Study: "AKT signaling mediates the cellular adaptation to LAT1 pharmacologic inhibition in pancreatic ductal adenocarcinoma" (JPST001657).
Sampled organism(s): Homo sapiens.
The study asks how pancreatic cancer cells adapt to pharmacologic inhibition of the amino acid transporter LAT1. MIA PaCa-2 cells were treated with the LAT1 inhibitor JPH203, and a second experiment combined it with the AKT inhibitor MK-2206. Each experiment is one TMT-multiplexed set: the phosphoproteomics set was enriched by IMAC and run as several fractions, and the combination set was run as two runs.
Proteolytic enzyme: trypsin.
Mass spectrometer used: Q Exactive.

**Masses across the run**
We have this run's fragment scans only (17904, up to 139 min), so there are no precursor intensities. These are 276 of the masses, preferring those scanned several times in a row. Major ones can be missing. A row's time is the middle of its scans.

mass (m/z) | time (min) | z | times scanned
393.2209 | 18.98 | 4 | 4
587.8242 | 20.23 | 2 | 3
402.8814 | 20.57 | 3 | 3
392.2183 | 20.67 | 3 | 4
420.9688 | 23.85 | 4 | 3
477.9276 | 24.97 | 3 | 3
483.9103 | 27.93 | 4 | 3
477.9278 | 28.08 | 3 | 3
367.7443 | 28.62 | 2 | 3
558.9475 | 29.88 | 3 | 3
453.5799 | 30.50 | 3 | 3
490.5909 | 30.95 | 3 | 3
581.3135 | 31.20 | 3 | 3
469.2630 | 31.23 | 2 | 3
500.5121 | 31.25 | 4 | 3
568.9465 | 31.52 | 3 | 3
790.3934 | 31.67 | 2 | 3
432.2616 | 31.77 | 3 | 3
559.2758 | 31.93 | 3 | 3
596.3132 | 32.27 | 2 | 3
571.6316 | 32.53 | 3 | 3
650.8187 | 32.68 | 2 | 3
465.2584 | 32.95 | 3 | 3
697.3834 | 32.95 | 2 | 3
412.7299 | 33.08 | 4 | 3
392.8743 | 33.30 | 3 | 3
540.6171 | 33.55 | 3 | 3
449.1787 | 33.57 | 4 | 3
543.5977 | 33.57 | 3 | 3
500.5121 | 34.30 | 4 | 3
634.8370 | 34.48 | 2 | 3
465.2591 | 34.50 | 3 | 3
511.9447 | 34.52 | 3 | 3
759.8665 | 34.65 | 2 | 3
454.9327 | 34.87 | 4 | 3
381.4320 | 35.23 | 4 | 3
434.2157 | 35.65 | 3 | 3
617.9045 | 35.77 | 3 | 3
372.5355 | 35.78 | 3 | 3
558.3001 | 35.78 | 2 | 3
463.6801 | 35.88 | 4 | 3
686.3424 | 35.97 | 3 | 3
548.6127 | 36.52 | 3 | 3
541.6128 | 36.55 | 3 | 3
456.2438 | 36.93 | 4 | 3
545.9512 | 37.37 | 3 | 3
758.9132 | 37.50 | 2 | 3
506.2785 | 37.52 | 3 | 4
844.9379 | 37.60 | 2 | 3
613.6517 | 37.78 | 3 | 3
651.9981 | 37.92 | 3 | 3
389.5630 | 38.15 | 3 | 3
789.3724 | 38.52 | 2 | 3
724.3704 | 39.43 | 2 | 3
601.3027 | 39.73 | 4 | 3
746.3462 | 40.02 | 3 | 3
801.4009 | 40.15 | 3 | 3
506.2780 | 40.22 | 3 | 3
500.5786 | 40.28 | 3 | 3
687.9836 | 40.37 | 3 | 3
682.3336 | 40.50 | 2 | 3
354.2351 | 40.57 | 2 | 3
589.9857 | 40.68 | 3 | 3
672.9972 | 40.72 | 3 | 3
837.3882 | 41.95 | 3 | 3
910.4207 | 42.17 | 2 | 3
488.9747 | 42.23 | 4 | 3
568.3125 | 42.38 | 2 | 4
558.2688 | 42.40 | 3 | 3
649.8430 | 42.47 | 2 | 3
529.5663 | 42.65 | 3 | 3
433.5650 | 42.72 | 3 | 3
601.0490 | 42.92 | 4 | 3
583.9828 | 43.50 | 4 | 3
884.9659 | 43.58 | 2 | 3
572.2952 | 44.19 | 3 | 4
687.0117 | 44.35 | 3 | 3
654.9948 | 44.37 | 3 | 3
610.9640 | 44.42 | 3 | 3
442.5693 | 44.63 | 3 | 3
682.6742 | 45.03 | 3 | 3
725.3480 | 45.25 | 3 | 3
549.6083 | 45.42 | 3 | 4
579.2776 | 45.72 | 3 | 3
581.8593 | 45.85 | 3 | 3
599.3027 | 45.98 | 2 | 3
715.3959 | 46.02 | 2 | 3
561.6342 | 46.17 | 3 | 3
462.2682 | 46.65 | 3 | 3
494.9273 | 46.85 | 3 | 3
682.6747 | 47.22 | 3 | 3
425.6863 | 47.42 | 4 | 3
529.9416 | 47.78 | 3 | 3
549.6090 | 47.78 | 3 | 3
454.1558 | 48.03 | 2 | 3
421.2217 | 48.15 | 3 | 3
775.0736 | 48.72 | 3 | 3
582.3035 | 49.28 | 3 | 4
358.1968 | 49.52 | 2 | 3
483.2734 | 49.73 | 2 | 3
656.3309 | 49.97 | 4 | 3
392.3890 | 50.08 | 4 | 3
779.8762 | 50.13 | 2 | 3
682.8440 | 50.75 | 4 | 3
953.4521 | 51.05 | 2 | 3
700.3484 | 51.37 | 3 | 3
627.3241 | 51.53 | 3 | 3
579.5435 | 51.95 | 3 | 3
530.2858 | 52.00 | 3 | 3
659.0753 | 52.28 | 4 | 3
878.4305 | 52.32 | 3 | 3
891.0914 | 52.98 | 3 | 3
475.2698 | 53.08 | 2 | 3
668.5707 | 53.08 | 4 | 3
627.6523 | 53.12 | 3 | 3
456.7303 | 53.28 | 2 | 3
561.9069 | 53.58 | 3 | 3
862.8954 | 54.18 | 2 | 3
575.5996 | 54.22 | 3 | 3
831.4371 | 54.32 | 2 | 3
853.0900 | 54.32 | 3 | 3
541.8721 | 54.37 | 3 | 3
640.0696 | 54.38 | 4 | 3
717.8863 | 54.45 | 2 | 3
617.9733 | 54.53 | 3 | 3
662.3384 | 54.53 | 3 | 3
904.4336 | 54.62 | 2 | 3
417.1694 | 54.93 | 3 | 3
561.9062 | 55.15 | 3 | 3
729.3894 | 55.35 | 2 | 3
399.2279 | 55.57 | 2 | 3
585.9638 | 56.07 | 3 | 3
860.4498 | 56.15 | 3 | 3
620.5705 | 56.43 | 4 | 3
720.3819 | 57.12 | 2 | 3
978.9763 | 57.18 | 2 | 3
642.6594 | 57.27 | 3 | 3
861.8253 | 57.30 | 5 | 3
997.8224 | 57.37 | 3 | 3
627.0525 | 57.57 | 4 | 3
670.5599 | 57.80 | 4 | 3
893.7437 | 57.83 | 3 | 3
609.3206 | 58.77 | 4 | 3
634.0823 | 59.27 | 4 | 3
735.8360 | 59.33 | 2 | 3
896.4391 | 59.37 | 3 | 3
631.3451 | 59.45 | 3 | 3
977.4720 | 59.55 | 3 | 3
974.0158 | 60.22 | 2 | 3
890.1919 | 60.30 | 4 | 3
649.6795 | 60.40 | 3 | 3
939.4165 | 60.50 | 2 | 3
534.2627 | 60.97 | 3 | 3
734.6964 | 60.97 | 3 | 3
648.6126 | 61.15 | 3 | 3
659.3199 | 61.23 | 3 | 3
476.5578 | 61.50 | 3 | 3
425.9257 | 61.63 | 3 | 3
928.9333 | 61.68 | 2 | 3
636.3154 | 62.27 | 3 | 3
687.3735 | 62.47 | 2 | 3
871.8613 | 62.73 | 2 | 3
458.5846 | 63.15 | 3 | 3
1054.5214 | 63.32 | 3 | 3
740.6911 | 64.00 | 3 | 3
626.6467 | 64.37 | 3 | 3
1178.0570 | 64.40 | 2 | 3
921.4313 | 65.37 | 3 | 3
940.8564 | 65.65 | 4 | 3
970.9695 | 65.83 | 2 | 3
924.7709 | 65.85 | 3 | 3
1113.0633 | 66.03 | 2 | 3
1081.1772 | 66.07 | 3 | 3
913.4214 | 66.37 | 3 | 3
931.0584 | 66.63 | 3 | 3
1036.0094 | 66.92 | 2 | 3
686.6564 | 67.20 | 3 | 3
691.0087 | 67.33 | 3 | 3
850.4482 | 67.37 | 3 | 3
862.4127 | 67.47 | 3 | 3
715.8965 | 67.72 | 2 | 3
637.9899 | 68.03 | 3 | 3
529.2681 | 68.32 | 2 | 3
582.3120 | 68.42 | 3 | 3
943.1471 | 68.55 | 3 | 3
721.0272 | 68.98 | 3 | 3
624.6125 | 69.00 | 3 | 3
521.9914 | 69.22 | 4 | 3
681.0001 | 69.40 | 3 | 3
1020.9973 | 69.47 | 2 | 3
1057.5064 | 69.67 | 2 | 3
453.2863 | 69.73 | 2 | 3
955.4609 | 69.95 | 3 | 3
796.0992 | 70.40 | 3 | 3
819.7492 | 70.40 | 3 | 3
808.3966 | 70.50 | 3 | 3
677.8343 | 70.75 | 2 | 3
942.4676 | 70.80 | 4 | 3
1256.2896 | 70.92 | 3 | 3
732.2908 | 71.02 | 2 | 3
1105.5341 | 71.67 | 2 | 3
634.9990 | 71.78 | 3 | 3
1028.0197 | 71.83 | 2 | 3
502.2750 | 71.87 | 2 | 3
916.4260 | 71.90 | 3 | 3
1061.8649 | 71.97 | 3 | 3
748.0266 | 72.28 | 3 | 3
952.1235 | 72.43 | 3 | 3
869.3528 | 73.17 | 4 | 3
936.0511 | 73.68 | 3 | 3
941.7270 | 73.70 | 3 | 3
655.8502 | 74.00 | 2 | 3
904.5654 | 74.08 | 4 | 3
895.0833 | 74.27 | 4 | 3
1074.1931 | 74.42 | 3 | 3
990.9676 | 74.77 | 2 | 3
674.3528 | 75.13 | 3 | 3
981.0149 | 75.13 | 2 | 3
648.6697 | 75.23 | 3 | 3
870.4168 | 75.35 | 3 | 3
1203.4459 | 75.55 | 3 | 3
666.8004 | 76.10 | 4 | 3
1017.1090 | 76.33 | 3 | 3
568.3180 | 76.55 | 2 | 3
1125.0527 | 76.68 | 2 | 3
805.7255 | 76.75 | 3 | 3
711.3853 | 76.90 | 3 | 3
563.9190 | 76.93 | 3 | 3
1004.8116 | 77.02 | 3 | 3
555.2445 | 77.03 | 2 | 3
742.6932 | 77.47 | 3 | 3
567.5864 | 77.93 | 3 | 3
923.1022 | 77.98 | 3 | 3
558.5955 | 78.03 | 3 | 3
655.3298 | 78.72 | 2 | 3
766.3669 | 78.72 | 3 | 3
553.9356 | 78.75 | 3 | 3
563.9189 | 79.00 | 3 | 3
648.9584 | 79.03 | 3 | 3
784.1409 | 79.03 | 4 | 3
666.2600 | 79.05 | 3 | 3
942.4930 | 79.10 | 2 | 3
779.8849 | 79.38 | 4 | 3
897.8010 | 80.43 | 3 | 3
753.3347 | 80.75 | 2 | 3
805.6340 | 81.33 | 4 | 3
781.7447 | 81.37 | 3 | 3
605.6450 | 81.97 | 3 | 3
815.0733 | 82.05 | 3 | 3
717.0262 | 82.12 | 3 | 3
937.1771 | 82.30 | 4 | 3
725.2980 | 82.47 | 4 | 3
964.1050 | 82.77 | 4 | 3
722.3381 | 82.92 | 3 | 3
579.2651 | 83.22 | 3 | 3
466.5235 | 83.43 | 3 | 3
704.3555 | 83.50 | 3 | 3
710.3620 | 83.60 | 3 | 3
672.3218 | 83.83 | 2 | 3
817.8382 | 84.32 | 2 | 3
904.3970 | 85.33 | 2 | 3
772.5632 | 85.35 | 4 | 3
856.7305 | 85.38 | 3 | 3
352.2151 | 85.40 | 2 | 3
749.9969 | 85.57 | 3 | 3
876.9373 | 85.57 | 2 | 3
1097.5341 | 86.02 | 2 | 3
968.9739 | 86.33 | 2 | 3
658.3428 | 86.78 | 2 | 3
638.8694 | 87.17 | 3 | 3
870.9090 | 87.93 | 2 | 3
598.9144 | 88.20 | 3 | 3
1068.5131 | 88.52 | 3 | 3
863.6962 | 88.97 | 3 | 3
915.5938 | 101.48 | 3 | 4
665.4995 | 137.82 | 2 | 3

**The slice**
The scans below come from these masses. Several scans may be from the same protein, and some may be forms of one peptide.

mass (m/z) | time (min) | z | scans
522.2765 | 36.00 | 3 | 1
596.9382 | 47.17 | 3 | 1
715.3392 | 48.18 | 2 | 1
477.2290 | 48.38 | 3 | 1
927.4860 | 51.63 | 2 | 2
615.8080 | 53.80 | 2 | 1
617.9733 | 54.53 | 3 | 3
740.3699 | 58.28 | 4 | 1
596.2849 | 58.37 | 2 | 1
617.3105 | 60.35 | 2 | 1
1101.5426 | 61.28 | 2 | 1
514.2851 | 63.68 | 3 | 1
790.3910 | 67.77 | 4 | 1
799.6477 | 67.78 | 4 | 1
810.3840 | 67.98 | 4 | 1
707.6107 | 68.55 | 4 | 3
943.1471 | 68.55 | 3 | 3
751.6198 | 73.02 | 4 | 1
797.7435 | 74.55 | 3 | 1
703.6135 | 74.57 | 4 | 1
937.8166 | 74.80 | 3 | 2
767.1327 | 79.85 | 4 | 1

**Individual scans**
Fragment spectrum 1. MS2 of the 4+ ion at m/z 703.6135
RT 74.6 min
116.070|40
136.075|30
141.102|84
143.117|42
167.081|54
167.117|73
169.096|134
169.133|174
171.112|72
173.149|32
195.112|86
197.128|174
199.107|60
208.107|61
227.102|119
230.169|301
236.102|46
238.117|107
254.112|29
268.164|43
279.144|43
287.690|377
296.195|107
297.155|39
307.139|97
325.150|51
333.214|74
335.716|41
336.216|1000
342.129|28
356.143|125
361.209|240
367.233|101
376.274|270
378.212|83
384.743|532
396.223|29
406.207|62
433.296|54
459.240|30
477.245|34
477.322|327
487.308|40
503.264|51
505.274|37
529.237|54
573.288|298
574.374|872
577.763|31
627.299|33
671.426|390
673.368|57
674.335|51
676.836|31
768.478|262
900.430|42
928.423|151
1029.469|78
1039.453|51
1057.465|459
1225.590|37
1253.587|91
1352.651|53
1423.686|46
Ranked matches:
#1 [TMT6plex]-MPDEPEEPVVAVSS[Phospho]PAVPPPTK[TMT6plex] | fair, 75%
#2 [TMT6plex]-MPDEPEEPVVAVS[Phospho]SPAVPPPTK[TMT6plex] | speculative, 25%
Source protein: Bromodomain-containing protein 4 (BRD4, O60885)
Marked peaks for the leading candidate:
internal PA-CO 141.10
internal VA-CO 143.12
internal PP-CO 167.12
internal PA 169.10
internal PV-CO 169.13
internal VA 171.11
internal PP 195.11
internal PV 197.13
internal PT 199.11
internal EP 227.10
tag ion 230.17
internal PAV 268.16
y3^2 287.69
internal PVV 296.20
a1 333.21
y4^2 336.22
internal PDE 342.13
internal EPE 356.14
b1 361.21
internal PVVA 367.23
y1 376.27
y5^2 384.74
y2 477.32
b3 573.29
y3 574.37
y4 671.43
y5 768.48
a6 900.43
b6 928.42
a7 1029.47
b7-H2O 1039.45
b7 1057.47
a9 1225.59
b9 1253.59
b10 1352.65
b11 1423.69

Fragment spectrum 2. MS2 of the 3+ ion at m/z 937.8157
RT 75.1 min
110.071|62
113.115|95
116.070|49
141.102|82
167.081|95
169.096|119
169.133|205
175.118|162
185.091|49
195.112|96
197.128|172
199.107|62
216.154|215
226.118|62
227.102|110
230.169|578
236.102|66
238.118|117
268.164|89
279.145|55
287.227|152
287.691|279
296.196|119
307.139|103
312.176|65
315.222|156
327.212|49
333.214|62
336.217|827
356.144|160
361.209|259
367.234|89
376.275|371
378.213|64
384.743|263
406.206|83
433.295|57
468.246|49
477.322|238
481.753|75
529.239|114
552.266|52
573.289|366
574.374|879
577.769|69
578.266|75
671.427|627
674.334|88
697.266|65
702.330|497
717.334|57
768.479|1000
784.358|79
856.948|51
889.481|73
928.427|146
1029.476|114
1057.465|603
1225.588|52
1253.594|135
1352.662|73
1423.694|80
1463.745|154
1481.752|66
Ranked matches:
#1 [TMT6plex]-MPDEPEEPVVAVSS[Phospho]PAVPPPTK[TMT6plex] | fair, 75%
#2 [TMT6plex]-MPDEPEEPVVAVS[Phospho]SPAVPPPTK[TMT6plex] | speculative, 25%
Source protein: Bromodomain-containing protein 4 (BRD4, O60885)
Marked peaks for the leading candidate:
internal PA-CO 141.10
internal PA 169.10
internal PV-CO 169.13
internal PP 195.11
internal PV 197.13
internal PT 199.11
internal EP 227.10
tag ion 230.17
internal PAV 268.16
y3^2 287.69
internal PVV 296.20
y4-H2O^2 327.21
a1 333.21
y4^2 336.22
internal EPE 356.14
b1 361.21
internal PVVA 367.23
y1 376.28
y5^2 384.74
y2 477.32
internal PEEPV 552.27
b3 573.29
y3 574.37
y4 671.43
a4 674.33
internal PDEPEE 697.27
b4 702.33
y5 768.48
b6 928.43
a7 1029.48
b7 1057.47
a9 1225.59
b9 1253.59
b10 1352.66
b11 1423.69

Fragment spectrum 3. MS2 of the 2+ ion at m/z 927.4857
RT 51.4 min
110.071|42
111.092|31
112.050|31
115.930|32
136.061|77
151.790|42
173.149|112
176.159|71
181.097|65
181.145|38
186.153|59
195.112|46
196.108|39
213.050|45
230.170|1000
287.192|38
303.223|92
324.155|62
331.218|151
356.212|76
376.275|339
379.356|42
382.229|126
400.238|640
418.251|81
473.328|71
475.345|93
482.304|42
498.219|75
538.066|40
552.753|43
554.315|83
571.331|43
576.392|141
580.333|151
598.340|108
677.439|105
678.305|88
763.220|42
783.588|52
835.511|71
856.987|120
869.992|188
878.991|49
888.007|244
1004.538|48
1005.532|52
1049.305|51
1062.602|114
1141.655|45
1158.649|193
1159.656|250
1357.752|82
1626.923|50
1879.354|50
Ranked matches:
#1 [TMT6plex]-TS[Phospho]PTPPESATTVK[TMT6plex] | fair, 80%
#2 [TMT6plex]-TSPT[Phospho]PPESATTVK[TMT6plex] | speculative, 15%
Source protein: Cytospin-B (SPECC1, Q5M775)
Marked peaks for the leading candidate:
tag ion 230.17
a1 303.22
internal PPE 324.16
b1 331.22
y1 376.28
b2-H3PO4 400.24
y2 475.35
b2 498.22
y3 576.39
b4-H3PO4 598.34
y4 677.44
b4-H2O 678.31
y6 835.51
y9 1158.65
y9+i 1159.66

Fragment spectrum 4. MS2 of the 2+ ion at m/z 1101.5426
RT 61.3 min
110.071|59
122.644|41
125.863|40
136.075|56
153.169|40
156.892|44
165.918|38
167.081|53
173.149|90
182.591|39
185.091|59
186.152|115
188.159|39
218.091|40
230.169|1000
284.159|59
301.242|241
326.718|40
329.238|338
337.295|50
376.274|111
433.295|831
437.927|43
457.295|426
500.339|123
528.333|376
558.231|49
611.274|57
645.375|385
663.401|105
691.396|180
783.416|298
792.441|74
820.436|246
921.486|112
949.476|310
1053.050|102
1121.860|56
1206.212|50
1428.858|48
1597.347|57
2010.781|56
Ranked matches:
#1 [TMT6plex]-VQAYEEPS[Phospho]VASSPN[Deamidated]GK[TMT6plex] | good, 90%
Source protein: Ribonucleases P/MRP protein subunit POP1 (POP1, Q99575)
Marked peaks:
imm(Y) 136.08
internal SP-H2O 167.08
internal SP 185.09
tag ion 230.17
a1 301.24
b1 329.24
y1 376.27
y2 433.30
b2 457.30
a3 500.34
b3 528.33
y4 645.38
a4 663.40
b4 691.40
a5 792.44
b5 820.44
a6 921.49
b6 949.48

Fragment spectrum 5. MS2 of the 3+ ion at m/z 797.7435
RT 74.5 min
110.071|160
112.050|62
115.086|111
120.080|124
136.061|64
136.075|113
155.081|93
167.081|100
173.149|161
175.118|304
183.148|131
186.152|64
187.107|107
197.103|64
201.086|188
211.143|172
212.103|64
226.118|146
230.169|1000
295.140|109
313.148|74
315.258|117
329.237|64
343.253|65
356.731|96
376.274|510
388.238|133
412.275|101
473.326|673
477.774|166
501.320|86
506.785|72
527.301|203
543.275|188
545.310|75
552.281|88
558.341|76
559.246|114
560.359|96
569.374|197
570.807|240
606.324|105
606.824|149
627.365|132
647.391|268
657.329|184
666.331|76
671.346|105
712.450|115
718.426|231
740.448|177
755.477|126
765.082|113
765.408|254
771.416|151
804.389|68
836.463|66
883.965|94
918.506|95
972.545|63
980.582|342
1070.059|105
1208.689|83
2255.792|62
Ranked matches:
#1 [TMT6plex]-LS[Phospho]N[Deamidated]GRTEDVEPQSVPLLAR | good, 85%
Source protein: Receptor-type tyrosine-protein phosphatase alpha (PTPRA, P18433)
Marked peaks:
y1 175.12
tag ion 230.17
internal PQS-H2O 295.14
internal PQS 313.15
a1 315.26
b1 343.25
b2-H3PO4 412.28
b3-H3PO4 527.30
b8-H3PO4^2 543.28
y5 569.37
b10-H3PO4^2 657.33
y7 755.48
precursor-H3PO4^3 765.08
y16^2 883.97
y9 980.58
y11 1208.69

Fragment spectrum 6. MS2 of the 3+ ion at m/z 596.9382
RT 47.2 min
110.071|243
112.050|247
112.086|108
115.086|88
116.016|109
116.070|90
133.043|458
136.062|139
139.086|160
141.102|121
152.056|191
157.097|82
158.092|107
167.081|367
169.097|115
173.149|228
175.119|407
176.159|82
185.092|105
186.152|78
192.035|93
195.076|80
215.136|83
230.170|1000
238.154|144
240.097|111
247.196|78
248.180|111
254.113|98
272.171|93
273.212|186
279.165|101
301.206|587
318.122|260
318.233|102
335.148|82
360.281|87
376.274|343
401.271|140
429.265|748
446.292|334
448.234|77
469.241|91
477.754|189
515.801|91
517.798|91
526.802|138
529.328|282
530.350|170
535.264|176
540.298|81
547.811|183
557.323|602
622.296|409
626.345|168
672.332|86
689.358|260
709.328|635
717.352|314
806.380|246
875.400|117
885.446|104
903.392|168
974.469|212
Ranked matches:
#1 [TMT6plex]-AQQC[Carbamidomethyl]VS[Phospho]PSSSLC[Carbamidomethyl]R | firm, 99%
Source protein: Zinc finger protein 507 (ZNF507, Q8TCN5)
Marked peaks:
imm(R-NH3) 112.09
imm(C(cam)) 133.04
internal PS-CO 157.10
y1-NH3 158.09
internal PS-H2O 167.08
y1 175.12
internal PS 185.09
tag ion 230.17
a1 273.21
b1 301.21
y2-NH3 318.12
y2 335.15
a2 401.27
b2 429.27
y3 448.23
a3 529.33
y4 535.26
b3-NH3 540.30
b3 557.32
y5 622.30
a4 689.36
y6 709.33
b4 717.35
y7 806.38
y8-H3PO4 875.40
b6-H3PO4 885.45
y9-H3PO4 974.47

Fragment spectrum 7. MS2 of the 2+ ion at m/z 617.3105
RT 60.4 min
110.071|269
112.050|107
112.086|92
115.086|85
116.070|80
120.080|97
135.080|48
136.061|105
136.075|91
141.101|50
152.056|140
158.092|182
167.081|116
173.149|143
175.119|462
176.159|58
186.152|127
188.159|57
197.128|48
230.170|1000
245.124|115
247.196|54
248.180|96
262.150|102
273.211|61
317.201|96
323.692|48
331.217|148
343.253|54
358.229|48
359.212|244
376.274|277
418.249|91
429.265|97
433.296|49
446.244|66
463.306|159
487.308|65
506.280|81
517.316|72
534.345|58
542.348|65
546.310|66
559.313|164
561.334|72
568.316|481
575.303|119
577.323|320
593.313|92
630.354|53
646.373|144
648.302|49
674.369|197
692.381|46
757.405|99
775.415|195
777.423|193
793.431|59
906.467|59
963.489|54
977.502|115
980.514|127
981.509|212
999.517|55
Ranked matches:
#1 [TMT6plex]-EFSVT[Phospho]VSR | fair, 70%
#2 [TMT6plex]-EFS[Phospho]VTVSR | speculative, 20%
#3 [TMT6plex]-EFSVTVS[Phospho]R | speculative, 5%
Source protein: Cytospin-B (SPECC1, Q5M775)
Marked peaks for the leading candidate:
imm(R-NH3) 112.09
imm(F) 120.08
y1-NH3 158.09
y1 175.12
tag ion 230.17
y2-NH3 245.12
y2 262.15
a1 331.22
b1 359.21
b2 506.28
precursor-H3PO4^2 568.32
b3-H2O 575.30
b3 593.31
y6-H3PO4 630.35
b4-H2O 674.37
b4 692.38
b5-H3PO4 775.42
y7-H3PO4 777.42

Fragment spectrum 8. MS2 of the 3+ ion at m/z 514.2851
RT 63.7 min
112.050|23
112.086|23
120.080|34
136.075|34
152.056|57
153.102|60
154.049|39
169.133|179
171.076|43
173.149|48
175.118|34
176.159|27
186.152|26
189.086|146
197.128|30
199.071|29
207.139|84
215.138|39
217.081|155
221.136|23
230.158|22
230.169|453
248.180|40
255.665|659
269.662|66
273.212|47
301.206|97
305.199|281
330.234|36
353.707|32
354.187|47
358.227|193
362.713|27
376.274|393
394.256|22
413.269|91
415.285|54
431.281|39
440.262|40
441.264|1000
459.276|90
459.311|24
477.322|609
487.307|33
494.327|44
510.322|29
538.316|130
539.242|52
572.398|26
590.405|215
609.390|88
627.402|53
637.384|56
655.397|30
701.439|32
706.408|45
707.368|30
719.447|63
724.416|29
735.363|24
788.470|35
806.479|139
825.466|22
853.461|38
Ranked matches:
#1 [TMT6plex]-AGT[Phospho]PVSELTK[TMT6plex] | firm, 99%
Source protein: NEDD4-binding protein 1 (N4BP1, O75113)
Marked peaks:
internal PV-CO 169.13
internal SE-CO 189.09
internal PV 197.13
internal SE-H2O 199.07
internal LT 215.14
internal SE 217.08
y2-H2O^2 230.16
tag ion 230.17
a1 273.21
b1 301.21
a2 330.23
b2 358.23
y1 376.27
b3-H3PO4 441.26
y2-H2O 459.31
y2 477.32
b4-H3PO4 538.32
b3 539.24
y3-H2O 572.40
y3 590.41
b5-H3PO4 637.38
y4-H2O 701.44
a5 707.37
y4 719.45
b6-H3PO4 724.42
b5 735.36
y5-H2O 788.47
y5 806.48
b7-H3PO4 853.46

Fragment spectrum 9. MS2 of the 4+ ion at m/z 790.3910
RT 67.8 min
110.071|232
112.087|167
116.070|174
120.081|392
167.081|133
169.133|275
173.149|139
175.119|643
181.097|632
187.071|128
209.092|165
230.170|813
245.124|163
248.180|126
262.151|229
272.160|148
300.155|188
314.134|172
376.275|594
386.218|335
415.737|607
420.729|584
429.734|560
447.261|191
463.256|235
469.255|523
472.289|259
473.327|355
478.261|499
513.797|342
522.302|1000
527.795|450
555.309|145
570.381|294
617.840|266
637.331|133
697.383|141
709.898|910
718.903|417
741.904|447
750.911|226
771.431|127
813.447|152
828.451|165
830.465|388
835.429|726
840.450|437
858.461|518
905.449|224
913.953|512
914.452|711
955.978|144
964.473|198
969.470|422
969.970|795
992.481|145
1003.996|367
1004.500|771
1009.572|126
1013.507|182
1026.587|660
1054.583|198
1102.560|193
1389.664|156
Ranked matches:
#1 [TMT6plex]-RGEAAGSPVPT[Phospho]PPRSPAQEEPTDFLSR | good, 90%
Source protein: Bcl-2-like protein 12 (BCL2L12, Q9HB09)
Marked peaks:
imm(R-NH3) 112.09
imm(F) 120.08
y1 175.12
internal GE 187.07
tag ion 230.17
y2-NH3 245.12
y2 262.15
internal PTD 314.13
b6^2 386.22
b7-H2O^2 420.73
b7^2 429.73
b8-H2O^2 469.26
b8^2 478.26
y4 522.30
b9^2 527.80
b3-NH3 555.31
b11-H3PO4^2 617.84
y5 637.33
b5-NH3 697.38
b6 771.43
a7 830.47
y7 835.43
b7-H2O 840.45
b7 858.46
y16-NH3^2 905.45
y16^2 913.95
y16^2+i 914.45
y8 964.47
y18-H3PO4^2 1004.00
y18-H3PO4^2+i 1004.50
a9 1026.59
b9 1054.58
y12 1389.66

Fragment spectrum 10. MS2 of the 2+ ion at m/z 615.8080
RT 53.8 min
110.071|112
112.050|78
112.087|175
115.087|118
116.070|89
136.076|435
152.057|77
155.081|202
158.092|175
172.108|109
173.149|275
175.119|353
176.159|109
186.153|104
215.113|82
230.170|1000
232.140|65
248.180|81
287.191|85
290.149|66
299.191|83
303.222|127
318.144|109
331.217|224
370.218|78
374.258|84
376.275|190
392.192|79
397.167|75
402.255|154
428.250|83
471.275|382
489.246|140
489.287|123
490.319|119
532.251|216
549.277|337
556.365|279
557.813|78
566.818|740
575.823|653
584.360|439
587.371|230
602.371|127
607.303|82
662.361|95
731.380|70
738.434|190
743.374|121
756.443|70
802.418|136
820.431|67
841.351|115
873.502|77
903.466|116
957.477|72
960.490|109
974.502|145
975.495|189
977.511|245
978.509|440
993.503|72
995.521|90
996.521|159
Ranked matches:
#1 [TMT6plex]-TAS[Phospho]LPGYGR | firm, 99%
Source protein: Actin-binding LIM protein 1 (ABLIM1, O14639)
Marked peaks:
imm(R-NH3) 112.09
imm(Y) 136.08
y1-NH3 158.09
y1 175.12
y2-NH3 215.11
tag ion 230.17
y2 232.14
a1 303.22
internal PGY 318.14
b1 331.22
a2 374.26
b2 402.26
b3-H3PO4 471.28
y5-NH3 532.25
y5 549.28
precursor-H3PO4^2 566.82
b4-H3PO4 584.36
y6 662.36
y7-H3PO4 731.38
b6-H3PO4 738.43
y8-H3PO4 802.42

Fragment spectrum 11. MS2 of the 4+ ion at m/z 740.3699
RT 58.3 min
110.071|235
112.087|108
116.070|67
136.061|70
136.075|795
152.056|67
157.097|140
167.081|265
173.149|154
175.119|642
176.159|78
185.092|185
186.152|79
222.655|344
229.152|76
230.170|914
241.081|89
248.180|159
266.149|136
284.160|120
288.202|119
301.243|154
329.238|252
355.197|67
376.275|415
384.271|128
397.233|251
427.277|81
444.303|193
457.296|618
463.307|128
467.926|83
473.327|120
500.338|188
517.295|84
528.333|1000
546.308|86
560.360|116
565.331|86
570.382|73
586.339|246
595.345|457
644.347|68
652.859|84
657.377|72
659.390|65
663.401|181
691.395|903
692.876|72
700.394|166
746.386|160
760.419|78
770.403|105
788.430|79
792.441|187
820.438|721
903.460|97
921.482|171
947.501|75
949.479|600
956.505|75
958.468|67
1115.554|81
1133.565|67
Against scan 4, the neutral mass is about 756.38 Da heavier. The peaks in common include that scan's b1, b2, b3, b4, b5 and b6.
Ranked matches:
#1 [TMT6plex]-VQAYEEPSVAS[Phospho]SPN[Deamidated]GK[TMT6plex]ESDLRR | good, 90%
Source protein: Ribonucleases P/MRP protein subunit POP1 (POP1, Q99575)
Marked peaks:
imm(R-NH3) 112.09
imm(Y) 136.08
internal PS-CO 157.10
internal PS-H2O 167.08
y1 175.12
internal PS 185.09
y3^2 222.66
tag ion 230.17
internal PSV-H2O 266.15
internal PSV 284.16
a1 301.24
b1 329.24
internal PSVA 355.20
y8^3 397.23
y3-NH3 427.28
y3 444.30
b2 457.30
y10^3 467.93
a3 500.34
b3 528.33
y8-H2O^2 586.34
y8^2 595.35
y9-NH3^2 644.35
y9^2 652.86
a4 663.40
b4 691.40
y10-NH3^2 692.88
a5 792.44
b5 820.44
a6 921.48
b6 949.48
y16-H3PO4^2 956.51
b8-H2O 1115.55
b8 1133.57

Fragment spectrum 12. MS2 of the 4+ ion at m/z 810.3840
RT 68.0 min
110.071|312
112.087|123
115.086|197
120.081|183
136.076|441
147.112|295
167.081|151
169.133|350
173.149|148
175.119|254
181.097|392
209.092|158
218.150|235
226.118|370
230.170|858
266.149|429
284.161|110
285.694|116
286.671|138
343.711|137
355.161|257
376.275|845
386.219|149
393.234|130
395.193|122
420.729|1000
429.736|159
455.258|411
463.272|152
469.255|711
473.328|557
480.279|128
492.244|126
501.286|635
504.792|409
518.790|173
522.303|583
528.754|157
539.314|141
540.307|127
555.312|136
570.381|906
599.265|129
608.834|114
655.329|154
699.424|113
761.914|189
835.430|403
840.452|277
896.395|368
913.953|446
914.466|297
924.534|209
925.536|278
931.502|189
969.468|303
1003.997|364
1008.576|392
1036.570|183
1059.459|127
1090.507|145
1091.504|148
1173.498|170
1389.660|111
Compared with scan 9, this peptide measures about 79.97 Da heavier. Shared peaks include scan 9's b6^2, y1, y4, y7, y12 and y16^2.
Ranked matches:
#1 [TMT6plex]-RGEAAGS[Phospho]PVPT[Phospho]PPRSPAQEEPTDFLSR | good, 85%
#2 [TMT6plex]-RGEAAGS[Phospho]PVPTPPRS[Phospho]PAQEEPTDFLSR | speculative, 5%
Source protein: Bcl-2-like protein 12 (BCL2L12, Q9HB09)
Marked peaks for the leading candidate:
imm(R-NH3) 112.09
imm(F) 120.08
y1 175.12
tag ion 230.17
b3^2 286.67
b6^2 386.22
b7-H3PO4^2 420.73
b8-H3PO4^2 469.26
b9-H3PO4^2 518.79
y4 522.30
b3-NH3 555.31
y7 835.43
b7-H3PO4 840.45
y16^2 913.95
y18-H3PO4^2 1004.00
b9-H3PO4 1036.57
y12 1389.66

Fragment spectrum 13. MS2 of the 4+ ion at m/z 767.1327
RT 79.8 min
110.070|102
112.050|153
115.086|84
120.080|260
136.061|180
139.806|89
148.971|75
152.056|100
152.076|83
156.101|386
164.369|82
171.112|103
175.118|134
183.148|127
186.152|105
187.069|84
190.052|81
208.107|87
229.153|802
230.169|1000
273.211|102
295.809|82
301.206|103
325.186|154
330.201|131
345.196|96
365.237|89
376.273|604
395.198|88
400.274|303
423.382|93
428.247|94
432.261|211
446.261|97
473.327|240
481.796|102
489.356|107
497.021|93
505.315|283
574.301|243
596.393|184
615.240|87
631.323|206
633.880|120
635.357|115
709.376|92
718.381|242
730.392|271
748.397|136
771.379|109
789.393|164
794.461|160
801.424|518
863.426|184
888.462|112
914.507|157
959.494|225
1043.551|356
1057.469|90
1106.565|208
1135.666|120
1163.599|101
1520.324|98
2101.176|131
Ranked matches:
#1 [TMT6plex]-TQDGVALEIQPLNS[Phospho]QEGIDNEEK[TMT6plex] | good, 90%
Source protein: Plasma membrane calcium-transporting ATPase 4 (ATP2B4, P23634)
Marked peaks:
tag ion 230.17
internal PLN 325.19
y1 376.27
y2 505.32
b3 574.30
b4 631.32
b5 730.39
y4 748.40
b6 801.42
y5 863.43
b7 914.51
y6-NH3 959.49
b8 1043.55

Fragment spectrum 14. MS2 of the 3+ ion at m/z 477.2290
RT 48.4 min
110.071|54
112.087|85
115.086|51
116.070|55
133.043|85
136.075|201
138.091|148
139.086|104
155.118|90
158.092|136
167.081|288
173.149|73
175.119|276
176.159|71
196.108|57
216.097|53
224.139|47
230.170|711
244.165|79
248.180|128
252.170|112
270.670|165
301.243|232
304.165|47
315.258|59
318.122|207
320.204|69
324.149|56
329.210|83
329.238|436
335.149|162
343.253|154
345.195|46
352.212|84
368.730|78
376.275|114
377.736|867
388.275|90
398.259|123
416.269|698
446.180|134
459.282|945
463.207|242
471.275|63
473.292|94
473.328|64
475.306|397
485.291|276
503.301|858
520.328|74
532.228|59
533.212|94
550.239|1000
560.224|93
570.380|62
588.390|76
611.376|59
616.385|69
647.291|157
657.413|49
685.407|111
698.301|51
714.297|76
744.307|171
Ranked matches:
#1 [TMT6plex]-VSSLS[Phospho]PSQC[Carbamidomethyl]R | firm, 99%
Source protein: Thrombospondin type-1 domain-containing protein 1 (THSD1, Q9NS62)
Marked peaks:
imm(R-NH3) 112.09
imm(C(cam)) 133.04
y1-NH3 158.09
y1 175.12
internal SQ 216.10
tag ion 230.17
a1 301.24
y2-NH3 318.12
y5^2 324.15
b1 329.24
y2 335.15
a2 388.28
b2-H2O 398.26
b2 416.27
y3-NH3 446.18
y3 463.21
a3 475.31
b3-H2O 485.29
b3 503.30
y4-H2O 532.23
y4-NH3 533.21
y4 550.24
a4 588.39
b4 616.39
y5 647.29
b5-H3PO4 685.41

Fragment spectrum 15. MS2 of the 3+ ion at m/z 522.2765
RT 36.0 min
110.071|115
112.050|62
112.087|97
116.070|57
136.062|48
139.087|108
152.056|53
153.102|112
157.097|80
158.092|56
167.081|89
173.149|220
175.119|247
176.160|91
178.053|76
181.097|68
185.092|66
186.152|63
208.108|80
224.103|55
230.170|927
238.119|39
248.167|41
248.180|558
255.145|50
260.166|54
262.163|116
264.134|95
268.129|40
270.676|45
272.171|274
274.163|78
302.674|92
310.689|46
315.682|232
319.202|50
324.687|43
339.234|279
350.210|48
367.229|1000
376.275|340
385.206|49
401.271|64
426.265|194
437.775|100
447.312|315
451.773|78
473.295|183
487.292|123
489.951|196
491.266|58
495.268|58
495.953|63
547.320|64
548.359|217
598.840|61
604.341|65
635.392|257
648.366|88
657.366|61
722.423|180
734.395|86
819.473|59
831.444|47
Ranked matches:
#1 [TMT6plex]-HPT[Phospho]TPSSTAK[TMT6plex] | fair, 70%
#2 [TMT6plex]-HPTT[Phospho]PSSTAK[TMT6plex] | speculative, 25%
Source protein: Bromodomain-containing protein 4 (BRD4, O60885)
Marked peaks for the leading candidate:
imm(H) 110.07
tag ion 230.17
b3-H3PO4^2 274.16
b4-H3PO4^2 324.69
a1 339.23
b1 367.23
y1 376.28
y2 447.31
b3-H3PO4 547.32
y3 548.36
y4 635.39
b4-H3PO4 648.37
y5 722.42
y6 819.47

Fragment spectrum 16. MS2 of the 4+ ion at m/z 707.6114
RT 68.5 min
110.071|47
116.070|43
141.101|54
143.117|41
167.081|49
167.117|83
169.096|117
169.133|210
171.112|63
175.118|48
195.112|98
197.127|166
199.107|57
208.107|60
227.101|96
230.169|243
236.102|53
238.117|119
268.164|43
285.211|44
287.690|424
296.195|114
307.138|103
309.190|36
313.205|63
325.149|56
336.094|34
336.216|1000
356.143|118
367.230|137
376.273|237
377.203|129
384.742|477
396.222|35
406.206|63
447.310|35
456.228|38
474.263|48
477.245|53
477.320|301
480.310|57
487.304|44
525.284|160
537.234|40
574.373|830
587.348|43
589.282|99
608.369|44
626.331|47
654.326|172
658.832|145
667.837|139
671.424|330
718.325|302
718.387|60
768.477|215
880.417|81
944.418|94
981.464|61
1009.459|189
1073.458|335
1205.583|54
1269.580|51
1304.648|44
Ranked matches:
#1 [TMT6plex]-M[Oxidation]PDEPEEPVVAVSS[Phospho]PAVPPPTK[TMT6plex] | fair, 75%
#2 [TMT6plex]-M[Oxidation]PDEPEEPVVAVS[Phospho]SPAVPPPTK[TMT6plex] | speculative, 20%
Source protein: Bromodomain-containing protein 4 (BRD4, O60885)
Marked peaks for the leading candidate:
internal PA-CO 141.10
internal VA-CO 143.12
internal PP-CO 167.12
internal PA 169.10
internal PV-CO 169.13
internal VA 171.11
internal PP 195.11
internal PV 197.13
internal PT 199.11
internal EP 227.10
tag ion 230.17
internal PAV 268.16
y3^2 287.69
internal PVV 296.20
internal S[Phospho]PA 336.09
y4^2 336.22
internal EPE 356.14
internal PVVA 367.23
y1 376.27
b1 377.20
y5^2 384.74
y2 477.32
b3-CH4SO 525.28
y3 574.37
b3 589.28
b4-CH4SO 654.33
y4 671.42
b4 718.33
y5 768.48
b6-CH4SO 880.42
b6 944.42
b7-CH4SO 1009.46
b7 1073.46
b9-CH4SO 1205.58
b9 1269.58
b10-CH4SO 1304.65

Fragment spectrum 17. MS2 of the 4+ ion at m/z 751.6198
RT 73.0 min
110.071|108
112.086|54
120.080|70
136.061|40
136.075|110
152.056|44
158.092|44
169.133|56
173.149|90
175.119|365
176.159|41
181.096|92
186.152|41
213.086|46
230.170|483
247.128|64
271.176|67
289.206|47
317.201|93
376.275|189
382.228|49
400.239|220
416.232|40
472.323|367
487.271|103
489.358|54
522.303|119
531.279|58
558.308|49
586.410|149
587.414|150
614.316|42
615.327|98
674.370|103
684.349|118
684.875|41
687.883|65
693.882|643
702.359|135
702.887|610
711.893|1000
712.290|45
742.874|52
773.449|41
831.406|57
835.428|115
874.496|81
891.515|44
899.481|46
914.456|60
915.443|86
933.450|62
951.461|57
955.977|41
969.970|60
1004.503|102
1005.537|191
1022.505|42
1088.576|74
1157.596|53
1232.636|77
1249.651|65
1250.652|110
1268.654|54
Ranked matches:
#1 [TMT6plex]-GEAAGSPVPTPPRS[Phospho]PAQEEPTDFLSR at M+1 | tentative, 45%
#2 [TMT6plex]-GEAAGSPVPT[Phospho]PPRSPAQEEPTDFLSR at M+1 | speculative, 35%
Source protein: Bcl-2-like protein 12 (BCL2L12, Q9HB09), if the peptide is right
Marked peaks for the leading candidate:
imm(R-NH3) 112.09
imm(F) 120.08
y1-NH3 158.09
y1 175.12
tag ion 230.17
b2 416.23
b3 487.27
y4 522.30
b4 558.31
b5 615.33
b6-H2O 684.35
b6 702.36
y7 835.43

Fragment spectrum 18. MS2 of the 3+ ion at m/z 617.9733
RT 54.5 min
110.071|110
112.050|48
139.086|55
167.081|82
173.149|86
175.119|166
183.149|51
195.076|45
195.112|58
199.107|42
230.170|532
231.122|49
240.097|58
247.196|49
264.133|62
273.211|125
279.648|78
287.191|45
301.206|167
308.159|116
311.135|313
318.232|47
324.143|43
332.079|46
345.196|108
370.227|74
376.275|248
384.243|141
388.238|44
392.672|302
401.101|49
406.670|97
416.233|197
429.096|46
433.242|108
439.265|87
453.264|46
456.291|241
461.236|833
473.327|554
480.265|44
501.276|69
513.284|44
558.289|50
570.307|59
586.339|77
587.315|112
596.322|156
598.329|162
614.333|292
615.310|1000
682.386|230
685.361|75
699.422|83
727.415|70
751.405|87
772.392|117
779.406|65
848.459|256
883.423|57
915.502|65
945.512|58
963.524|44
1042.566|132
Ranked matches:
#1 [TMT6plex]-AC[Carbamidomethyl]PGPPPPS[Phospho]PEPLAR | firm, 99%
Source protein: Bcl-2-like protein 12 (BCL2L12, Q9HB09)
Marked peaks:
y1 175.12
tag ion 230.17
a1 273.21
b1 301.21
a2 433.24
y4-NH3 439.27
y4 456.29
b2 461.24
b3 558.29
y11-H3PO4^2 570.31
a4 587.32
b4 615.31
y6 682.39
y7-H3PO4 751.41
y8-H3PO4 848.46
y9-H3PO4 945.51
y10-H3PO4 1042.57

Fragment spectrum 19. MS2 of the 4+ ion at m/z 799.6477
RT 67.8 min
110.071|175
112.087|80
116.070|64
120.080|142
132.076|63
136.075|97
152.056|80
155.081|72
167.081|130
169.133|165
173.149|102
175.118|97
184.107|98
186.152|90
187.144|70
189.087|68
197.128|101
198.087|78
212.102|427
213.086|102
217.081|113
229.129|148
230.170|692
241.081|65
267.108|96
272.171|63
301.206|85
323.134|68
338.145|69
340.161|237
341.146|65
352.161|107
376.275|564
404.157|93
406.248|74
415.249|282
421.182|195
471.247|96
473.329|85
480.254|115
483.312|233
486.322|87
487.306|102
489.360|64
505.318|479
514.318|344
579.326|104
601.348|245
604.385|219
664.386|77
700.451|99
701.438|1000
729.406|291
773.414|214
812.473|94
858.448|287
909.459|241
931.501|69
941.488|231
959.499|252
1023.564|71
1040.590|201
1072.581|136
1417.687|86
Ranked matches:
#1 [TMT6plex]-GQVSQETLSEEAS[Phospho]SQATLPNQPVEK[TMT6plex] | speculative, 35%
#2 [TMT6plex]-GQVSQETLSEEASS[Phospho]QATLPNQPVEK[TMT6plex] | speculative, 30%
#3 [TMT6plex]-GQVSQETLSEEASSQAT[Phospho]LPNQPVEK[TMT6plex] | speculative, 25%
#4 [TMT6plex]-GQVSQETLS[Phospho]EEASSQATLPNQPVEK[TMT6plex] | speculative, 10%
Source protein: Fanconi anemia group I protein (FANCI, Q9NVI1)
Marked peaks for the leading candidate:
internal PV-CO 169.13
internal PN-CO 184.11
internal SE-CO 189.09
internal PV 197.13
internal PN 212.10
internal SE 217.08
tag ion 230.17
internal PNQ 340.16
y1 376.28
y5-H2O^2 406.25
b2 415.25
a3 486.32
y2-H2O 487.31
y2 505.32
b3 514.32
b4 601.35
y3 604.39
y4 701.44
b5 729.41
y5-NH3 812.47
b6 858.45
a7 931.50
b7-H2O 941.49
b7 959.50
y7-NH3 1023.56
y7 1040.59
b8 1072.58
b11 1417.69

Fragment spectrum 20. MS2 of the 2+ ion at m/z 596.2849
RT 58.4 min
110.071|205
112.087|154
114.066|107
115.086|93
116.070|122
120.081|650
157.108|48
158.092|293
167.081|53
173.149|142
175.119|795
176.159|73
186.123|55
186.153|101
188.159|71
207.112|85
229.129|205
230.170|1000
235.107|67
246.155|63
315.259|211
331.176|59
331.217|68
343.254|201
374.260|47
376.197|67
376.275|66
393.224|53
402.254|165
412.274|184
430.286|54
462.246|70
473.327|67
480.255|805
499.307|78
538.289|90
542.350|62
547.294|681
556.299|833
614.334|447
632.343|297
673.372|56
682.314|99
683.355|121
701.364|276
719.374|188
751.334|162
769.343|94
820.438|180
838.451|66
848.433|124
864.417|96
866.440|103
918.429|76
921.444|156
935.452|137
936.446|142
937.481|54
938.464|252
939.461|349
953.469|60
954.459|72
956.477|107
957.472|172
Ranked matches:
#1 [TMT6plex]-LS[Phospho]SDSFAR | fair, 75%
#2 [TMT6plex]-LSS[Phospho]DSFAR | speculative, 15%
#3 [TMT6plex]-LSSDS[Phospho]FAR | speculative, 5%
Source protein: Bcl-2-like protein 12 (BCL2L12, Q9HB09)
Marked peaks for the leading candidate:
imm(R-NH3) 112.09
imm(F) 120.08
y1-H2O 157.11
y1-NH3 158.09
y1 175.12
internal SF-CO 207.11
y2-NH3 229.13
tag ion 230.17
internal SF 235.11
y2 246.16
a1 315.26
b1 343.25
y3-NH3 376.20
y3 393.22
b2-H3PO4 412.27
y4-H2O 462.25
y4 480.26
b3-H3PO4 499.31
precursor-H3PO4^2 547.29
b4-H3PO4 614.33
y6 682.31
b5-H3PO4 701.36
y7-H3PO4 751.33
b6-H3PO4 848.43

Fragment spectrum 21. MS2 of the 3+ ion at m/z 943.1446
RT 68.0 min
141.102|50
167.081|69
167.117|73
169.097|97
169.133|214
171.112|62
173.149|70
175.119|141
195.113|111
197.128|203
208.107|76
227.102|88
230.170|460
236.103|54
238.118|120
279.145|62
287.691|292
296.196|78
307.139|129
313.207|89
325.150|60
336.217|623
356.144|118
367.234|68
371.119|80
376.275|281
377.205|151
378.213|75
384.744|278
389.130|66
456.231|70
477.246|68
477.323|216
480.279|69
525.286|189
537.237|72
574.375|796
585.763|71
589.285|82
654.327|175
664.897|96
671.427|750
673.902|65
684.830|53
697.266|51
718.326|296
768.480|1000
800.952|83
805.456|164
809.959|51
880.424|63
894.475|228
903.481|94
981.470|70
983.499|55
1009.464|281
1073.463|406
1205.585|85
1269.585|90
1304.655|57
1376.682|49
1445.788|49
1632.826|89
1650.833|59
Ranked matches:
#1 [TMT6plex]-M[Oxidation]PDEPEEPVVAVSS[Phospho]PAVPPPTK[TMT6plex] | fair, 65%
#2 [TMT6plex]-M[Oxidation]PDEPEEPVVAVS[Phospho]SPAVPPPTK[TMT6plex] | speculative, 25%
Source protein: Bromodomain-containing protein 4 (BRD4, O60885)
Marked peaks for the leading candidate:
internal PA-CO 141.10
internal PP-CO 167.12
internal PA 169.10
internal PV-CO 169.13
internal VA 171.11
internal PP 195.11
internal PV 197.13
internal EP 227.10
tag ion 230.17
y3^2 287.69
internal PVV 296.20
y4^2 336.22
internal EPE 356.14
internal PVVA 367.23
y1 376.28
b1 377.21
y5^2 384.74
y2 477.32
b3-CH4SO 525.29
y3 574.38
b3 589.29
b4-CH4SO 654.33
y4 671.43
internal PDEPEE 697.27
b4 718.33
y5 768.48
b6-CH4SO 880.42
b7-CH4SO 1009.46
b7 1073.46
b9-CH4SO 1205.59
b9 1269.59
b10-CH4SO 1304.66

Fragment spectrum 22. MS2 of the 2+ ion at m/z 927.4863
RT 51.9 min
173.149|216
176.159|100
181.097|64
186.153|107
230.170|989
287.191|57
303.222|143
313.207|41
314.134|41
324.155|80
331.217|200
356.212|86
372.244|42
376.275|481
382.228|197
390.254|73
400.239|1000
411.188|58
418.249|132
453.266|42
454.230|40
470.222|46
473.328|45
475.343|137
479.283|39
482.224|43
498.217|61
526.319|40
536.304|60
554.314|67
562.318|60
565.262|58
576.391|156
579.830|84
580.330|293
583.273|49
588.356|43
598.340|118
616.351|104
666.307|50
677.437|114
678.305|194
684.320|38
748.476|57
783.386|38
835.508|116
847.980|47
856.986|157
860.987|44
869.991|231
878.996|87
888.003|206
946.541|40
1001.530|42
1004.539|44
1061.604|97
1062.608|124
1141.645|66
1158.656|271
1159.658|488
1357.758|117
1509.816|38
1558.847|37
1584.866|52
Ranked matches:
#1 [TMT6plex]-TS[Phospho]PTPPESATTVK[TMT6plex] | good, 85%
#2 [TMT6plex]-TSPT[Phospho]PPESATTVK[TMT6plex] | speculative, 10%
Source protein: Cytospin-B (SPECC1, Q5M775)
Marked peaks for the leading candidate:
tag ion 230.17
a1 303.22
internal PES 314.13
internal PPE 324.16
b1 331.22
y1 376.28
b2-H3PO4 400.24
internal PPES 411.19
a2 470.22
y2 475.34
internal PPESA 482.22
b2 498.22
y3 576.39
y9^2 579.83
internal PPESAT 583.27
b4-H3PO4 598.34
y4 677.44
b4-H2O 678.31
y5 748.48
y6 835.51
y7-H2O 946.54
y8 1061.60
y8+i 1062.61
y9 1158.66

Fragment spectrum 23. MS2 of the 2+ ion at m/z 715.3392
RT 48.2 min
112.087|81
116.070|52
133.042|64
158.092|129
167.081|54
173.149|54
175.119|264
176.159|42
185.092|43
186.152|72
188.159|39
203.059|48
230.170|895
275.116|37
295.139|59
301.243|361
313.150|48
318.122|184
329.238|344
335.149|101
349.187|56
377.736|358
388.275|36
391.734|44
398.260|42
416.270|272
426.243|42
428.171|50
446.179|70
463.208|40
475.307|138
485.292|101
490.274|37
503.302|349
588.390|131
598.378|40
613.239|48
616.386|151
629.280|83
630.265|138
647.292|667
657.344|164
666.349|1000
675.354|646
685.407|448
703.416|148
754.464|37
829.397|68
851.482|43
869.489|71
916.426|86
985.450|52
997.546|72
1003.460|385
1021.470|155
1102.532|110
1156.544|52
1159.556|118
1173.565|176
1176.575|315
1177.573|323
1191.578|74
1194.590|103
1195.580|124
Same neutral mass as scan 14, in a different charge state and at about the same time. The peaks in common include scan 14's b1, b2, b3, b4, y1, y2, y3 and y5.
Ranked matches:
#1 [TMT6plex]-VSSLS[Phospho]PSQC[Carbamidomethyl]R | firm, 99%
Source protein: Thrombospondin type-1 domain-containing protein 1 (THSD1, Q9NS62)
Marked peaks:
imm(R-NH3) 112.09
imm(C(cam)) 133.04
y1-NH3 158.09
internal PS-H2O 167.08
y1 175.12
internal PS 185.09
tag ion 230.17
internal PSQ-H2O 295.14
a1 301.24
internal PSQ 313.15
y2-NH3 318.12
b1 329.24
y2 335.15
a2 388.28
b2-H2O 398.26
b2 416.27
y3-NH3 446.18
y3 463.21
a3 475.31
b3-H2O 485.29
b3 503.30
a4 588.39
b4-H2O 598.38
b4 616.39
y5-H2O 629.28
y5-NH3 630.27
y5 647.29
precursor-H3PO4^2 666.35
b5-H3PO4 685.41
y7-H3PO4 829.40
b7-H3PO4 869.49
y8-H3PO4 916.43
b8-H3PO4 997.55
y9-H3PO4 1003.46

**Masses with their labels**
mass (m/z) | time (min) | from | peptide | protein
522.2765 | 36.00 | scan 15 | [TMT6plex]-HPT[Phospho]TPSSTAK[TMT6plex] (site uncertain) | BRD4
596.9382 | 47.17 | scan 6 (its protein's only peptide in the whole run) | [TMT6plex]-AQQC[Carbamidomethyl]VS[Phospho]PSSSLC[Carbamidomethyl]R | ZNF507 (rests on one peptide)
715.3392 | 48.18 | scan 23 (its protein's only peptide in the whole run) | [TMT6plex]-VSSLS[Phospho]PSQC[Carbamidomethyl]R | THSD1 (rests on one peptide)
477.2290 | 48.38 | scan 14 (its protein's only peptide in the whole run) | [TMT6plex]-VSSLS[Phospho]PSQC[Carbamidomethyl]R | THSD1 (rests on one peptide)
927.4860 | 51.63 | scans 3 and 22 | [TMT6plex]-TS[Phospho]PTPPESATTVK[TMT6plex] (site uncertain) | SPECC1
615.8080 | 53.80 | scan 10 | [TMT6plex]-TAS[Phospho]LPGYGR | ABLIM1
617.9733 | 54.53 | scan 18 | [TMT6plex]-AC[Carbamidomethyl]PGPPPPS[Phospho]PEPLAR | BCL2L12
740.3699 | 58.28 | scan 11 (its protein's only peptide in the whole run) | [TMT6plex]-VQAYEEPSVAS[Phospho]SPN[Deamidated]GK[TMT6plex]ESDLRR | POP1 (rests on one peptide)
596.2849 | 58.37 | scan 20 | [TMT6plex]-LS[Phospho]SDSFAR (site uncertain) | BCL2L12
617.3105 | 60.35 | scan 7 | [TMT6plex]-EFSVT[Phospho]VSR (site uncertain) | SPECC1
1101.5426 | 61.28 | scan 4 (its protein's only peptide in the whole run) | [TMT6plex]-VQAYEEPS[Phospho]VASSPN[Deamidated]GK[TMT6plex] | POP1 (rests on one peptide)
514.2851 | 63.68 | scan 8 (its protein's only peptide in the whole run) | [TMT6plex]-AGT[Phospho]PVSELTK[TMT6plex] | N4BP1 (rests on one peptide)
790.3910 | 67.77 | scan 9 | [TMT6plex]-RGEAAGSPVPT[Phospho]PPRSPAQEEPTDFLSR | BCL2L12
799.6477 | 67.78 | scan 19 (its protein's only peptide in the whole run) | [TMT6plex]-GQVSQETLSEEAS[Phospho]SQATLPNQPVEK[TMT6plex] (site uncertain) | FANCI (rests on one peptide)
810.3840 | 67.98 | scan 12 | [TMT6plex]-RGEAAGS[Phospho]PVPT[Phospho]PPRSPAQEEPTDFLSR (site uncertain) | BCL2L12
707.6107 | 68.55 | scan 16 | [TMT6plex]-M[Oxidation]PDEPEEPVVAVSS[Phospho]PAVPPPTK[TMT6plex] (site uncertain) | BRD4
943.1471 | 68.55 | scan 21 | [TMT6plex]-M[Oxidation]PDEPEEPVVAVSS[Phospho]PAVPPPTK[TMT6plex] (site uncertain) | BRD4
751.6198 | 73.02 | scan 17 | [TMT6plex]-GEAAGSPVPTPPRS[Phospho]PAQEEPTDFLSR at M+1 (only a guess) | BCL2L12, if the peptide is right
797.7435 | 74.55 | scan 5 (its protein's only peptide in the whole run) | [TMT6plex]-LS[Phospho]N[Deamidated]GRTEDVEPQSVPLLAR | PTPRA (rests on one peptide)
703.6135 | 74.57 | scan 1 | [TMT6plex]-MPDEPEEPVVAVSS[Phospho]PAVPPPTK[TMT6plex] (site uncertain) | BRD4
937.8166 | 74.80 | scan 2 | [TMT6plex]-MPDEPEEPVVAVSS[Phospho]PAVPPPTK[TMT6plex] (site uncertain) | BRD4
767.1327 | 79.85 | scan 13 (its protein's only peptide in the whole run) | [TMT6plex]-TQDGVALEIQPLNS[Phospho]QEGIDNEEK[TMT6plex] | ATP2B4 (rests on one peptide)

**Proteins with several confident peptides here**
- Scans 1, 2, 15, 16 and 21: 2 peptides of Bromodomain-containing protein 4 (BRD4, O60885). These scans cover residues 457-478 and 1209-1218 of its 1362 residues.
- Scans 3, 7 and 22: 2 peptides of Cytospin-B (SPECC1, Q5M775). These scans cover residues 110-117 and 809-821 of its 1068 residues.
- Scans 4 and 11: 2 peptides of Ribonucleases P/MRP protein subunit POP1 (POP1, Q99575). These scans cover residues 719-740 of its 1024 residues.
- Scans 9, 12, 18 and 20: 3 peptides of Bcl-2-like protein 12 (BCL2L12, Q9HB09). These scans cover residues 23-49, 157-164 and 181-195 of its 250 residues. Scan 17 may belong here too.